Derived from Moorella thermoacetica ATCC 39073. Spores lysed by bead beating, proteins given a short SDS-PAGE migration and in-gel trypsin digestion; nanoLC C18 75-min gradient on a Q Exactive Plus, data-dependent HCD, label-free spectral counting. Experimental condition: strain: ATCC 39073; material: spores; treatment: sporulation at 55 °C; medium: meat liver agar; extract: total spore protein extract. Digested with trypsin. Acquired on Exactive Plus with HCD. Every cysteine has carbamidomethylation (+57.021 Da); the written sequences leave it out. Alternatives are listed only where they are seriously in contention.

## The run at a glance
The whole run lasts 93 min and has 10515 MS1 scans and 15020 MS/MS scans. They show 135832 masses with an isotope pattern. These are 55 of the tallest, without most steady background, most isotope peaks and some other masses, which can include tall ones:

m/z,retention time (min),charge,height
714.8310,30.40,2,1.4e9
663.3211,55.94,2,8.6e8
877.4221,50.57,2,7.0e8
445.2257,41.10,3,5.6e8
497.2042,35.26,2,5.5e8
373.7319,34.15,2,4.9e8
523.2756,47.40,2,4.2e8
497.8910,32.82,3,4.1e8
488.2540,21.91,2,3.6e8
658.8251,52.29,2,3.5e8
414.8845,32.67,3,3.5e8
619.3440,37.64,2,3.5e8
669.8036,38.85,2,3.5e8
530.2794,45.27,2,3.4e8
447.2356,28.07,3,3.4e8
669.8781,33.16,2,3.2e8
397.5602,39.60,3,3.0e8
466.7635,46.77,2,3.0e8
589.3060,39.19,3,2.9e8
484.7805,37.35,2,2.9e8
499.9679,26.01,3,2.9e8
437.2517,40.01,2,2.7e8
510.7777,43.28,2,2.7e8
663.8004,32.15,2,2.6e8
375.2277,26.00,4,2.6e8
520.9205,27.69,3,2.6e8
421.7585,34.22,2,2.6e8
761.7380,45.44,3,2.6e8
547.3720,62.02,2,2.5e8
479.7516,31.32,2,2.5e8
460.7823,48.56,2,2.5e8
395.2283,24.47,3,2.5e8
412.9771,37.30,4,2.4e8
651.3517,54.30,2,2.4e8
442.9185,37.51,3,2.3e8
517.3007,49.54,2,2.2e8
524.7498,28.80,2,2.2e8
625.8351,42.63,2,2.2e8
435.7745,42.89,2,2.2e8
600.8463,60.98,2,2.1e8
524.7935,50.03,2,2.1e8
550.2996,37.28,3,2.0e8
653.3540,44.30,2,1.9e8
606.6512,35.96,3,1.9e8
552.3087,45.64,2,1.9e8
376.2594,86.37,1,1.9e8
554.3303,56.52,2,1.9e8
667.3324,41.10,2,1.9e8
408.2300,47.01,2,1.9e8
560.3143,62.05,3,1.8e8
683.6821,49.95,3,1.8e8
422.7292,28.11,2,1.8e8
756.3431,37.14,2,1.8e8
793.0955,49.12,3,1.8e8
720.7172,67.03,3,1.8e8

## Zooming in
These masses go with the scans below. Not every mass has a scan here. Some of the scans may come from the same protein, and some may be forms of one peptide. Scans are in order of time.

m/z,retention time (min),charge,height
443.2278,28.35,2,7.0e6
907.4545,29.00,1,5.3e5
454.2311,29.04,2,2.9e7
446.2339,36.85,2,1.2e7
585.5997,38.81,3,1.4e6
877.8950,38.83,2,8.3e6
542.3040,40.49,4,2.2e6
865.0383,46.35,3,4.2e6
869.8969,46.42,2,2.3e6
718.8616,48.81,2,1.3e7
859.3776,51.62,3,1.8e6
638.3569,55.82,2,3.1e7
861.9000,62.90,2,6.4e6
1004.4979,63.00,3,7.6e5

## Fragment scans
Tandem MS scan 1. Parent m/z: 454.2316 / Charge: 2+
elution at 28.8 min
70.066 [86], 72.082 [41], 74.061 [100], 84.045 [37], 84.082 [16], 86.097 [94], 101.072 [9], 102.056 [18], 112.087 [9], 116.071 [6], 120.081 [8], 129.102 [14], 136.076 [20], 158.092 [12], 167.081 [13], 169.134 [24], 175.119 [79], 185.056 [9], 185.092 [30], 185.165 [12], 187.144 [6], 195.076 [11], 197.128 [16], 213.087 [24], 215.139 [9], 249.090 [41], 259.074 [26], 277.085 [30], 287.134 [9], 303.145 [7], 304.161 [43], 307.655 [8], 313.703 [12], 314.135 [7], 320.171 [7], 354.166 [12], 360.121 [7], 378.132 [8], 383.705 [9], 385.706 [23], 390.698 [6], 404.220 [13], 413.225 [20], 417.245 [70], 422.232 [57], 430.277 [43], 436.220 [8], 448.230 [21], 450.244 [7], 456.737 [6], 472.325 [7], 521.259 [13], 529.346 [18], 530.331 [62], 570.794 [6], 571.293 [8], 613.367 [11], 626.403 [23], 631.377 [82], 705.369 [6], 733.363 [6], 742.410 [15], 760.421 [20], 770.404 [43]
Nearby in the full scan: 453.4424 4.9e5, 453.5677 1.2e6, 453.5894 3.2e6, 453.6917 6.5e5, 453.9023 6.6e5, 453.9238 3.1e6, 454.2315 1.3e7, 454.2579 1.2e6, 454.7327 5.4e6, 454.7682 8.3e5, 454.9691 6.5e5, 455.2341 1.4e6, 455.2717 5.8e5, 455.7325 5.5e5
Leading candidate: M(+15.99)ETLLER (prob. 99%)
Marked peaks:
  74.061 immonium T
  84.045 immonium E-H2O
  86.097 immonium L/I
  102.056 immonium E
  112.087 immonium R-NH3
  158.092 y(1)-NH3
  175.119 y(1)
  213.087 b(2)-CH4SO
  249.090 a(2)
  259.074 b(2)-H2O
  277.085 b(2)
  287.134 y(2)-NH3
  304.161 y(2)
  314.135 b(3)-CH4SO
  360.121 b(3)-H2O
  378.132 b(3)
  417.245 y(3)
  422.232 prec-CH4SO++
  530.331 y(4)
  613.367 y(5)-H2O
  631.377 y(5)
  742.410 y(6)-H2O
  760.421 y(6)
Probable co-eluting peptide: YRQPSTPVGVVR [z=3] - b(2) 320.171, y(4) 430.277, b(3) 448.230, y(5) 529.346, y(6) 626.403, b(6) 733.363

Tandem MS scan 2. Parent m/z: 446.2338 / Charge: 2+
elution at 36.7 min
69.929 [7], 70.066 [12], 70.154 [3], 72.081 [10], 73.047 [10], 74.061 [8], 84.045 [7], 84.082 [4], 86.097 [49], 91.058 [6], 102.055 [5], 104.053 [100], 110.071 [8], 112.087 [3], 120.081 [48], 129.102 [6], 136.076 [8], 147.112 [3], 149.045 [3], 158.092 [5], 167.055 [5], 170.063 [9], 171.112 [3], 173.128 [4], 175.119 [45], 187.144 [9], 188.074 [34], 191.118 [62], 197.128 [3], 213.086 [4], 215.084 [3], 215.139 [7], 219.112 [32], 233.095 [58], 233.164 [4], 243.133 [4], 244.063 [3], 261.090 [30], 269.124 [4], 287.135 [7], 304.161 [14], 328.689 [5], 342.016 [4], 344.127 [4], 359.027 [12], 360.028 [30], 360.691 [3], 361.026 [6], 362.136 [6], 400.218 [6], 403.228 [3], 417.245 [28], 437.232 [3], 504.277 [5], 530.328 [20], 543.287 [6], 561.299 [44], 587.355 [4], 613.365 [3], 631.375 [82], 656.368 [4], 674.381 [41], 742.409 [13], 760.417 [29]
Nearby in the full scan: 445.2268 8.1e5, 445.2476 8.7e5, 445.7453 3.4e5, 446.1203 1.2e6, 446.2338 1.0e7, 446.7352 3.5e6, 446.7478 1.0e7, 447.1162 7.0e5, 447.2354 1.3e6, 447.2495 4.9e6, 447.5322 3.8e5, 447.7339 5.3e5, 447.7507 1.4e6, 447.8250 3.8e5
Compared with scan 1, this peptide measures about 16.00 Da lighter. Recurring here: that scan's y(1), y(2), y(3), y(4), y(5) and y(6). Moved by the same mass: scan 1's b(2) to 261.090, b(3) to 362.136.
Leading candidate: METLLER (prob. 99%)
Marked peaks:
  74.061 immonium T
  84.045 immonium E-H2O
  86.097 immonium L/I
  102.055 immonium E
  104.053 immonium M
  112.087 immonium R-NH3
  158.092 y(1)-NH3
  175.119 y(1)
  187.144 int(TL-CO)
  197.128 int(TL-H2O)
  215.139 int(TL)
  233.095 a(2)
  243.133 int(LE)
  261.090 b(2)
  287.135 y(2)-NH3
  304.161 y(2)
  344.127 b(3)-H2O
  362.136 b(3)
  400.218 y(3)-NH3
  417.245 y(3)
  437.232 prec-H2O++
  530.328 y(4)
  613.365 y(5)-H2O
  631.375 y(5)
  742.409 y(6)-H2O
  760.417 y(6)
Probable co-eluting peptide: AFLGTVER [z=2] - b(2) 219.112, y(3) 403.228, y(4) 504.277, y(5) 561.299, y(6) 674.381

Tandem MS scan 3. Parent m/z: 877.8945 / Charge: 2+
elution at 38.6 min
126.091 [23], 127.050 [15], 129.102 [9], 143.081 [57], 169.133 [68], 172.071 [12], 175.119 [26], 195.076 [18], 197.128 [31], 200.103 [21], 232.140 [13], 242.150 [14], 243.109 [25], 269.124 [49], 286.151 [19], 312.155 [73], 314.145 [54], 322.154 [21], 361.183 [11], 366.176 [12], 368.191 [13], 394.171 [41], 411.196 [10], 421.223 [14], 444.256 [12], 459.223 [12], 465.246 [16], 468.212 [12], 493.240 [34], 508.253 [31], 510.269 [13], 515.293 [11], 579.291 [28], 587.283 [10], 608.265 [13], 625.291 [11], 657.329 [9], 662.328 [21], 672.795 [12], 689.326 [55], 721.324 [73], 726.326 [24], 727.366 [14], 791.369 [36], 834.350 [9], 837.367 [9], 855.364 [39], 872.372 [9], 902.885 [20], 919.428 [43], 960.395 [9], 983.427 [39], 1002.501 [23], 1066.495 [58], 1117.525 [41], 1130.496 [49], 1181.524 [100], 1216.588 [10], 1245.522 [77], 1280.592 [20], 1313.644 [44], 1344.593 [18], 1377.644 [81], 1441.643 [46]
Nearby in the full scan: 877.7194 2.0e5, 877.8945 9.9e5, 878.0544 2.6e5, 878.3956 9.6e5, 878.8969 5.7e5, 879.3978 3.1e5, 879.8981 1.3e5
Leading candidate: AAGNPVDFQEM(+15.99)ASVM(+15.99)R (prob. 99%)
Marked peaks:
  143.081 b(2)
  169.133 int(PV-CO)
  172.071 int(GN)
  175.119 y(1)
  197.128 int(PV)
  200.103 b(3)
  243.109 int(AGN)
  269.124 int(GNP)
  286.151 a(4)
  312.155 int(PVD)
  314.145 b(4)
  322.154 y(2)
  368.191 int(GNPV)
  394.171 b(5)-NH3
  411.196 b(5)
  421.223 y(3)
  444.256 y(4)-CH4SO
  459.223 int(PVDF)
  493.240 b(6)-NH3
  508.253 y(4)
  510.269 b(6)
  515.293 y(5)-CH4SO
  579.291 y(5)
  587.283 int(PVDFQ)
  608.265 b(7)-NH3
  625.291 b(7)
  662.328 y(6)-CH4SO
  672.795 y(11)++
  689.326 y(12)-CH4SO++
  721.324 y(12)++
  726.326 y(6)
  791.369 y(7)-CH4SO
  855.364 y(7)
  919.428 y(8)-CH4SO
  983.427 y(8)
  1066.495 y(9)-CH4SO
  1130.496 y(9)
  1181.524 y(10)-CH4SO
  1245.522 y(10)
  1280.592 y(11)-CH4SO
  1344.593 y(11)
  1377.644 y(12)-CH4SO
  1441.643 y(12)

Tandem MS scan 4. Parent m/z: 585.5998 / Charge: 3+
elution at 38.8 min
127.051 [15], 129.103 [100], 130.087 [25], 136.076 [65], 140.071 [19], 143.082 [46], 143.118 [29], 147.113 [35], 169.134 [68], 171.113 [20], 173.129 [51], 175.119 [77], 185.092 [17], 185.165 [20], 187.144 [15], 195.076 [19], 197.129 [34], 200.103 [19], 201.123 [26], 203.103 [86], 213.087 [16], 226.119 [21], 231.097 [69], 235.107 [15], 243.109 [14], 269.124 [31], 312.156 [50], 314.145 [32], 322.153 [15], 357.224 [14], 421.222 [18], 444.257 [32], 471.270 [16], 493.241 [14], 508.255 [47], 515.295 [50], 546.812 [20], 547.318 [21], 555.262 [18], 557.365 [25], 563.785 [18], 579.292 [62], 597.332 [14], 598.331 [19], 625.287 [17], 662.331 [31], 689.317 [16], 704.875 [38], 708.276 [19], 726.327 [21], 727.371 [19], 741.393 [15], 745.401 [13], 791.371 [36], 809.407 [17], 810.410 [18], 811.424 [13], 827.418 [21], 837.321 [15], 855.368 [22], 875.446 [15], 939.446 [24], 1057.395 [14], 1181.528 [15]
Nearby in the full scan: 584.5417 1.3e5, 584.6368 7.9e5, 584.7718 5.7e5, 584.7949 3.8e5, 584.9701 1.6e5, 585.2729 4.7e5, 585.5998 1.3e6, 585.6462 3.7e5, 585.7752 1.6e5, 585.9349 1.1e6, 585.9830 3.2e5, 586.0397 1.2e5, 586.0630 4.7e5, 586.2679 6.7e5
The same neutral mass as scan 3, in a different charge state and at about the same time. Shared peaks include that scan's b(7), y(1), y(2), y(3), y(4), y(5), y(6) and y(7).
Leading candidate: AAGNPVDFQEM(+15.99)ASVM(+15.99)R (prob. 99%)
Marked peaks:
  143.082 b(2)
  175.119 y(1)
  200.103 b(3)
  243.109 int(AGN)
  269.124 int(GNP)
  312.156 int(PVD)
  314.145 b(4)
  322.153 y(2)
  357.224 y(3)-CH4SO
  421.222 y(3)
  444.257 y(4)-CH4SO
  493.241 b(6)-NH3
  508.255 y(4)
  515.295 y(5)-CH4SO
  579.292 y(5)
  625.287 b(7)
  662.331 y(6)-CH4SO
  726.327 y(6)
  791.371 y(7)-CH4SO
  855.368 y(7)
  1181.528 y(10)-CH4SO

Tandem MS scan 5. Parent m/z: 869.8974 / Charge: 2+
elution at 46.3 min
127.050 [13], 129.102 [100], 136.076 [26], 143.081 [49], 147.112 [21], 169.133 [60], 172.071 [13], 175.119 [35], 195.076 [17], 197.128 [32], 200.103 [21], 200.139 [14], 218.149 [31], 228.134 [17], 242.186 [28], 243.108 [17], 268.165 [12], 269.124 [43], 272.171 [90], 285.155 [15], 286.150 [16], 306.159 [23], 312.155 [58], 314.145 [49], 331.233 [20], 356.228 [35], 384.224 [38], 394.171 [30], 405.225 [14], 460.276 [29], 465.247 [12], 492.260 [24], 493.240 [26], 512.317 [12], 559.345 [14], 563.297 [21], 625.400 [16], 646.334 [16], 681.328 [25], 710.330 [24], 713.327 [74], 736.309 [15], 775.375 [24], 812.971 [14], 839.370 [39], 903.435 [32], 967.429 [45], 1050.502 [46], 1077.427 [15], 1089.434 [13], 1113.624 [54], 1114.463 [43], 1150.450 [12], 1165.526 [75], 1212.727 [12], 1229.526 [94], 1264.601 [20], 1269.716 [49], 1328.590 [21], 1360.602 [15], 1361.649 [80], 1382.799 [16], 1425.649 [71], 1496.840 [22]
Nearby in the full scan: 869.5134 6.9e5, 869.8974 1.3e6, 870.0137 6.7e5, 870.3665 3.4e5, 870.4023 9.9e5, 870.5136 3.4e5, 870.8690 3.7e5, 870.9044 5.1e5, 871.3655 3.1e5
Relative to scan 3, this peptide measures about 15.99 Da lighter. Recurring here: scan 3's b(2), b(3), b(4) and y(1). Shifted by that mass: that scan's y(2) to 306.159, y(3) to 405.225, y(4) to 492.260, y(5) to 563.297, y(6) to 710.330.
Leading candidate: AAGNPVDFQEM(+15.99)ASVMR (prob. 99%)
Marked peaks:
  143.081 b(2)
  175.119 y(1)
  200.103 b(3)
  243.108 int(AGN)
  269.124 int(GNP)
  286.150 a(4)
  306.159 y(2)
  312.155 int(PVD)
  314.145 b(4)
  394.171 b(5)-NH3
  405.225 y(3)
  492.260 y(4)
  493.240 b(6)-NH3
  563.297 y(5)
  646.334 y(6)-CH4SO
  681.328 y(12)-CH4SO++
  710.330 y(6)
  713.327 y(12)++
  775.375 y(7)-CH4SO
  839.370 y(7)
  903.435 y(8)-CH4SO
  967.429 y(8)
  1050.502 y(9)-CH4SO
  1165.526 y(10)-CH4SO
  1229.526 y(10)
  1264.601 y(11)-CH4SO
  1328.590 y(11)
  1361.649 y(12)-CH4SO
  1425.649 y(12)

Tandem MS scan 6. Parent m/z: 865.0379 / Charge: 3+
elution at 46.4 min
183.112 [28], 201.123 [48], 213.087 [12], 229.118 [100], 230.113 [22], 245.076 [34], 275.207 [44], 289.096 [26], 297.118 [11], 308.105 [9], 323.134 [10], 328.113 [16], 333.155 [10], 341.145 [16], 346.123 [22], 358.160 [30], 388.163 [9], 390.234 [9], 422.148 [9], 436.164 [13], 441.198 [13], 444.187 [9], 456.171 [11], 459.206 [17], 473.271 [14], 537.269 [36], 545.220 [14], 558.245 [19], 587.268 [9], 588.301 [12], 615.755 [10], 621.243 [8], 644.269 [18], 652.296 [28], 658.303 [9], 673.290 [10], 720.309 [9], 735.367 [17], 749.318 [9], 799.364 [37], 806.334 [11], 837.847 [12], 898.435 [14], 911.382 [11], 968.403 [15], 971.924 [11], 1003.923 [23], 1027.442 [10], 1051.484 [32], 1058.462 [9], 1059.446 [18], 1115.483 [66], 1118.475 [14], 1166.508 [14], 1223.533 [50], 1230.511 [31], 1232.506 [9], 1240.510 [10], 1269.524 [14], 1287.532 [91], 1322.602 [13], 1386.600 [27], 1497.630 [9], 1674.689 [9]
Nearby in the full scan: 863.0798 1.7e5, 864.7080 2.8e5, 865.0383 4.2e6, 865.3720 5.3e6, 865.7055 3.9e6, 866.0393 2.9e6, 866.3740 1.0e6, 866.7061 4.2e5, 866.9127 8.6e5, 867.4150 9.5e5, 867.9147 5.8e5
Leading candidate: IDETQANFCQVGN(+0.98)GCVFDM(+15.99)DKK (prob. 99%)
Marked peaks:
  201.123 a(2)
  229.118 b(2)
  230.113 int(TQ)
  245.076 int(DE)
  275.207 y(2)
  289.096 int(CQ)
  308.105 int(FC)
  328.113 int(DET-H2O)
  333.155 int(ANF)
  346.123 int(DET)
  358.160 b(3)
  388.163 int(CQV)
  390.234 y(3)
  422.148 int(NFC)
  436.164 int(FCQ)
  441.198 b(4)-H2O
  459.206 b(4)
  473.271 y(4)-CH4SO
  537.269 y(4)
  558.245 y(9)++
  587.268 b(5)
  588.301 y(5)-CH4SO
  615.755 y(10)++
  644.269 y(11)++
  652.296 y(5)
  658.303 b(6)
  735.367 y(6)-CH4SO
  749.318 y(13)-NH3++
  799.364 y(6)
  837.847 y(14)++
  898.435 y(7)
  911.382 y(15)++
  968.403 y(16)++
  971.924 y(17)-CH4SO++
  1003.923 y(17)++
  1051.484 y(9)-CH4SO
  1058.462 y(8)
  1059.446 y(18)-NH3++
  1115.483 y(9)
  1118.475 y(19)++
  1166.508 y(10)-CH4SO
  1223.533 y(11)-CH4SO
  1230.511 y(10)
  1240.510 y(21)++
  1269.524 y(11)-H2O
  1287.532 y(11)
  1322.602 y(12)-CH4SO
  1386.600 y(12)
  1497.630 y(13)-NH3
  1674.689 y(14)

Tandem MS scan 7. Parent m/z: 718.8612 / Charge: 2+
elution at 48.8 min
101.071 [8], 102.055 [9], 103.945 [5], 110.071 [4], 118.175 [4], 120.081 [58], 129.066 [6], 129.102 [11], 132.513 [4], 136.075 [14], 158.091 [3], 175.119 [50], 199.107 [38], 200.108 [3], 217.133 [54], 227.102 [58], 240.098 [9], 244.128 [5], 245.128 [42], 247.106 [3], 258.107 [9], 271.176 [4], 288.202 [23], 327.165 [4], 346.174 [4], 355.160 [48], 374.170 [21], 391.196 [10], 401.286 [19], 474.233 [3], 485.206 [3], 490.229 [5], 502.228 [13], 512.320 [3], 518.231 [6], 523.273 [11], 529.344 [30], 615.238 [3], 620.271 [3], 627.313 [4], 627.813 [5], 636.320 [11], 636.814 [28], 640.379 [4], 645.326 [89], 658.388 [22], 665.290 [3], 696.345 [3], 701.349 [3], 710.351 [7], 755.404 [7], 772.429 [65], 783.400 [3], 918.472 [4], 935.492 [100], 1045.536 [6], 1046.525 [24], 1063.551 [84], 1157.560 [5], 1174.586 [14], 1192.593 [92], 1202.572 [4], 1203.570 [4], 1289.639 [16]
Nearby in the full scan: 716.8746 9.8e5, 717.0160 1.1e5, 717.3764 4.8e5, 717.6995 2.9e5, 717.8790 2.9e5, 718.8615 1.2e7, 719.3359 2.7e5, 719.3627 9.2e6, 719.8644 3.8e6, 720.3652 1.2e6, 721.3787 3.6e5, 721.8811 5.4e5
Leading candidate: FPEQYNEQLLR (prob. 99%)
Marked peaks:
  101.071 immonium Q
  102.055 immonium E
  120.081 immonium F
  136.075 immonium Y
  158.091 y(1)-NH3
  175.119 y(1)
  199.107 int(PE-CO)
  217.133 a(2)
  227.102 int(PE)
  240.098 int(EQ-H2O)
  245.128 b(2)
  258.107 int(EQ)
  271.176 y(2)-NH3
  288.202 y(2)
  346.174 a(3)
  355.160 int(PEQ)
  374.170 b(3)
  401.286 y(3)
  474.233 a(4)
  485.206 b(4)-NH3
  502.228 b(4)
  512.320 y(4)-NH3
  523.273 y(8)-H2O++
  529.344 y(4)
  636.320 y(10)-H2O++
  636.814 y(10)-NH3++
  640.379 y(5)-H2O
  645.326 y(10)++
  658.388 y(5)
  665.290 b(5)
  710.351 prec-NH3++
  755.404 y(6)-NH3
  772.429 y(6)
  918.472 y(7)-NH3
  935.492 y(7)
  1045.536 y(8)-H2O
  1046.525 y(8)-NH3
  1063.551 y(8)
  1174.586 y(9)-H2O
  1192.593 y(9)
  1289.639 y(10)

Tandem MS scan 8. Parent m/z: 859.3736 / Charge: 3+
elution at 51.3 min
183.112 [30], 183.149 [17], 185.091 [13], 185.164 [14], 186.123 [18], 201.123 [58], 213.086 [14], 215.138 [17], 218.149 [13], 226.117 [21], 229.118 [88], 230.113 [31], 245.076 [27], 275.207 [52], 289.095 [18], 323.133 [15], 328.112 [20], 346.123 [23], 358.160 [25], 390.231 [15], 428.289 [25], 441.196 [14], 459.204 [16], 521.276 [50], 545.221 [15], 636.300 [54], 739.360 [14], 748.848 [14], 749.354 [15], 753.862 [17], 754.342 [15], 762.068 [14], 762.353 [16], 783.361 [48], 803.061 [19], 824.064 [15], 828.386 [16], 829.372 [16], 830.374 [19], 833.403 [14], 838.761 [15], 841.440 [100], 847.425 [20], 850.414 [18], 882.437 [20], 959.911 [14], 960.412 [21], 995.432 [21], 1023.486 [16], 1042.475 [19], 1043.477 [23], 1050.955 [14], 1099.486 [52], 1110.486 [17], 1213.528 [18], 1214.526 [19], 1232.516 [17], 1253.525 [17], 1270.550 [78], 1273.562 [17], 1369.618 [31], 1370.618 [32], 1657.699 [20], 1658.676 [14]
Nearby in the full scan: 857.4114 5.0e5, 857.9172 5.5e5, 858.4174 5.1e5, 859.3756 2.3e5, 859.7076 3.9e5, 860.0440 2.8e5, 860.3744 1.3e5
Against scan 6, this peptide measures about 16.99 Da lighter. Shared peaks include scan 6's b(2), b(3), b(4), y(2) and y(3). Moved by the same mass, divided by the ion's charge: scan 6's y(10) to 1213.528, y(11) to 1270.550, y(12) to 1369.618, y(14) to 1657.699, y(16)++ to 959.911.
Leading candidate: IDETQANFCQVGNGCVFDMDKK (prob. 90%)
Marked peaks:
  201.123 a(2)
  229.118 b(2)
  230.113 int(TQ)
  245.076 int(DE)
  275.207 y(2)
  289.095 int(CQ)
  328.112 int(DET-H2O)
  346.123 int(DET)
  358.160 b(3)
  390.231 y(3)
  441.196 b(4)-H2O
  459.204 b(4)
  521.276 y(4)
  636.300 y(5)
  754.342 b(7)-H2O
  783.361 y(6)
  882.437 y(7)
  959.911 y(16)++
  960.412 y(16)++ iso1
  995.432 y(17)++
  1042.475 y(8)
  1043.477 y(8) iso1
  1050.955 y(18)-NH3++
  1099.486 y(9)
  1213.528 y(10)
  1214.526 y(10) iso1
  1253.525 y(11)-NH3
  1270.550 y(11)
  1369.618 y(12)
  1370.618 y(12) iso1
  1657.699 y(14)

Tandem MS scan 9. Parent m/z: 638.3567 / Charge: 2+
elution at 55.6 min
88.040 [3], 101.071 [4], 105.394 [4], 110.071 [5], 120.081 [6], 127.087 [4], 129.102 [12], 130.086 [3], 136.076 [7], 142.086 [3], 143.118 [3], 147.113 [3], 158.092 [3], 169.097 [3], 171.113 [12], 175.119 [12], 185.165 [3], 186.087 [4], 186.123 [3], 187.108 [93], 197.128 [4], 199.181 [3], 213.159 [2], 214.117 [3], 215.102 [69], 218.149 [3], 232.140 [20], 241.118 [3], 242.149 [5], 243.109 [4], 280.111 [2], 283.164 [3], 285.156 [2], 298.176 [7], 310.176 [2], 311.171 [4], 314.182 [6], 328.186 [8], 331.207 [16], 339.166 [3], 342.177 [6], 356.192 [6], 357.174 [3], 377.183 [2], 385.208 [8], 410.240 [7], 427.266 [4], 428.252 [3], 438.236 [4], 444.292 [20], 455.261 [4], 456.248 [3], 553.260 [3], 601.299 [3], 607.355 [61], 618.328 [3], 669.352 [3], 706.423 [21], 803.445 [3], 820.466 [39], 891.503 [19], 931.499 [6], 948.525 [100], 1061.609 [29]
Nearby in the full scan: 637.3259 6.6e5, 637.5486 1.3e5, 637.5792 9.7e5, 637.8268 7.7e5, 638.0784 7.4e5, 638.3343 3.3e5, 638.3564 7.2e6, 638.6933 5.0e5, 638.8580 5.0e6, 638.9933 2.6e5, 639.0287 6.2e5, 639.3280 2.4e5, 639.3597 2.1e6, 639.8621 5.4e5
Leading candidate: DVLGANVYIVGR (prob. 99%)
Marked peaks:
  88.040 a(1)
  136.076 immonium Y
  143.118 int(LG-CO)
  158.092 y(1)-NH3
  171.113 int(LG)
  175.119 y(1)
  185.165 int(VL-CO)
  186.087 int(AN)
  186.123 int(NV-CO)
  187.108 a(2)
  213.159 int(VL)
  214.117 int(NV)
  215.102 b(2)
  232.140 y(2)
  242.149 int(LGA)
  243.109 int(GAN)
  285.156 int(ANV)
  310.176 b(3)-H2O
  314.182 y(3)-NH3
  328.186 b(3)
  331.207 y(3)
  342.177 int(GANV)
  356.192 int(LGAN)
  377.183 int(NVY)
  385.208 b(4)
  427.266 y(4)-NH3
  428.252 a(5)
  438.236 b(5)-H2O
  444.292 y(4)
  456.248 b(5)
  553.260 b(6)-NH3
  607.355 y(5)
  669.352 b(7)
  706.423 y(6)
  803.445 y(7)-NH3
  820.466 y(7)
  891.503 y(8)
  931.499 y(9)-NH3
  948.525 y(9)
  1061.609 y(10)

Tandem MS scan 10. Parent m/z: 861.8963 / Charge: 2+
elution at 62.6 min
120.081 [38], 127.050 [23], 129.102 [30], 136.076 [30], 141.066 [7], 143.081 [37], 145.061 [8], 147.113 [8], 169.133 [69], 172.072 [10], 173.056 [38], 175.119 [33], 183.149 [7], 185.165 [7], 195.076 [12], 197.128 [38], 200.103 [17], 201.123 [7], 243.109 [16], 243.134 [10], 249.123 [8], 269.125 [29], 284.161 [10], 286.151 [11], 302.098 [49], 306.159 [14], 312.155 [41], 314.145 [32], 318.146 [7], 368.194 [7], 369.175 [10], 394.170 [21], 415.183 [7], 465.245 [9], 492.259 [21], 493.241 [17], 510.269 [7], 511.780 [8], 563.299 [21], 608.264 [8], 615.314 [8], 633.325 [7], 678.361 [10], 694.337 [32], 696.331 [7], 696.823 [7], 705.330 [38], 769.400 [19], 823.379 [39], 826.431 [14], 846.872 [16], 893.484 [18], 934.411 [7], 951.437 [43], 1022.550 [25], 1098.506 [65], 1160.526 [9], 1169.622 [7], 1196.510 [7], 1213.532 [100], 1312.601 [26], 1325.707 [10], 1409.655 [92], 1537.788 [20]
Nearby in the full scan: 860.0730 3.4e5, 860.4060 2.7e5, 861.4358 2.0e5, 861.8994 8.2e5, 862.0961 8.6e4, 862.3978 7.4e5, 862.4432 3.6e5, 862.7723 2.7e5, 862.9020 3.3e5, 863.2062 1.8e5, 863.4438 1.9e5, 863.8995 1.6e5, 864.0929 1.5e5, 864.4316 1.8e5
Relative to scan 5, the neutral mass is about 16.00 Da lighter. The peaks in common include that scan's b(2), b(3), b(4), y(1), y(2), y(4) and y(5). Shifted by that mass: that scan's y(6) to 694.337, y(7) to 823.379, y(8) to 951.437, y(10) to 1213.532, y(11) to 1312.601.
Leading candidate: AAGNPVDFQEMASVMR (prob. 90%)
Marked peaks:
  120.081 immonium F
  143.081 b(2)
  169.133 int(PV-CO)
  172.072 int(GN)
  175.119 y(1)
  197.128 int(PV)
  200.103 b(3)
  243.109 int(AGN)
  269.125 int(GNP)
  286.151 a(4)
  306.159 y(2)
  312.155 int(PVD)
  314.145 b(4)
  318.146 int(SVM)
  368.194 int(GNPV)
  394.170 b(5)-NH3
  492.259 y(4)
  493.241 b(6)-NH3
  510.269 b(6)
  563.299 y(5)
  608.264 b(7)-NH3
  694.337 y(6)
  696.331 y(12)-H2O++
  696.823 y(12)-NH3++
  705.330 y(12)++
  823.379 y(7)
  934.411 y(8)-NH3
  951.437 y(8)
  1098.506 y(9)
  1196.510 y(10)-NH3
  1213.532 y(10)
  1312.601 y(11)
  1409.655 y(12)

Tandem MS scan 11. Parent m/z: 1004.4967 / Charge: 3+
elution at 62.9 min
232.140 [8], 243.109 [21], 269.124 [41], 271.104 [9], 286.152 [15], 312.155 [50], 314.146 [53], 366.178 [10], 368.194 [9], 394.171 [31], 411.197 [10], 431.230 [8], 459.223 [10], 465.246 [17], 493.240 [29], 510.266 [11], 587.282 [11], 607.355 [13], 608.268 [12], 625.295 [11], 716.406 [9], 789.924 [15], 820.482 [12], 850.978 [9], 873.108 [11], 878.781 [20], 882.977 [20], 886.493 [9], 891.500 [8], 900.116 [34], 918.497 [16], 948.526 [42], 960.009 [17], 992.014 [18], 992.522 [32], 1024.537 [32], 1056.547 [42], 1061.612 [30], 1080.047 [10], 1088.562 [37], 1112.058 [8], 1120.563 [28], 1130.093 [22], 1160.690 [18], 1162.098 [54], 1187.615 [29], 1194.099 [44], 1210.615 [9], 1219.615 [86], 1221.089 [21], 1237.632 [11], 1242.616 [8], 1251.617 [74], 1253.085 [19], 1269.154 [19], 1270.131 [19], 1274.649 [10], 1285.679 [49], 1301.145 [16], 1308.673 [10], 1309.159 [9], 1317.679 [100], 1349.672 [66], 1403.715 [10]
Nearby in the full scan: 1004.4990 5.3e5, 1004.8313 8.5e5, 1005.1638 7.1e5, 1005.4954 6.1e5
Against scan 3, this peptide measures about 1256.69 Da heavier. Shared peaks include scan 3's b(4), b(5), b(6) and b(7). Shifted by that mass, divided by the ion's charge: that scan's y(11)++ to 1301.145 (y(23)++ here), y(12)++ to 1349.672 (y(24)++ here).
Leading candidate: AAGNPVDFQEM(+15.99)ASVM(+15.99)RDVLGANVYIVGR (prob. 99%)
Marked peaks:
  232.140 y(2)
  243.109 int(AGN)
  269.124 int(GNP)
  286.152 a(4)
  312.155 int(PVD)
  314.146 b(4)
  368.194 int(GNPV)
  394.171 b(5)-NH3
  411.197 b(5)
  459.223 int(PVDF)
  493.240 b(6)-NH3
  510.266 b(6)
  587.282 int(PVDFQ)
  607.355 y(5)
  608.268 b(7)-NH3
  625.295 b(7)
  716.406 y(13)++
  789.924 y(14)++
  850.978 y(16)-CH4SO++
  882.977 y(16)++
  886.493 y(17)-CH4SO++
  891.500 y(8)
  918.497 y(17)++
  948.526 y(9)
  960.009 y(18)-CH4SO++
  992.014 y(18)++
  992.522 y(18)++ iso1
  1024.537 y(19)-CH4SO++
  1056.547 y(19)++
  1061.612 y(10)
  1088.562 y(20)-CH4SO++
  1112.058 y(20)-NH3++
  1120.563 y(20)++
  1160.690 y(11)
  1162.098 y(21)-CH4SO++
  1194.099 y(21)++
  1219.615 y(22)-CH4SO++
  1242.616 y(22)-H2O++
  1251.617 y(22)++
  1269.154 y(23)-CH4SO++
  1301.145 y(23)++
  1317.679 y(24)-CH4SO++
  1349.672 y(24)++

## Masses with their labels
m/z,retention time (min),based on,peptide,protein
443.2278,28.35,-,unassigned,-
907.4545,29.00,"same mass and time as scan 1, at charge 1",M(+15.99)ETLLER,codY
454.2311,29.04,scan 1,M(+15.99)ETLLER,codY
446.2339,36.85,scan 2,METLLER,codY
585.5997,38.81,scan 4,AAGNPVDFQEM(+15.99)ASVM(+15.99)R,codY
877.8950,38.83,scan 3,AAGNPVDFQEM(+15.99)ASVM(+15.99)R,codY
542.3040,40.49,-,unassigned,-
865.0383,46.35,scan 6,IDETQANFCQVGN(+0.98)GCVFDM(+15.99)DKK,codY
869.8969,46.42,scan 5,AAGNPVDFQEM(+15.99)ASVMR,codY
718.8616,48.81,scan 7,FPEQYNEQLLR,codY
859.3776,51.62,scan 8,IDETQANFCQVGNGCVFDMDKK,codY
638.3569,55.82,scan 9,DVLGANVYIVGR,codY
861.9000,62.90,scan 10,AAGNPVDFQEMASVMR,codY
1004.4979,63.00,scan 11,AAGNPVDFQEM(+15.99)ASVM(+15.99)RDVLGANVYIVGR,codY

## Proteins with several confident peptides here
- Scans 1, 2, 3, 4, 5, 6, 7, 8, 9, 10 and 11: 6 peptides of Global transcriptional regulator CodY (codY, Q2RJP4). These scans cover residues 3-9, 20-47 and 75-107 of its 262 residues.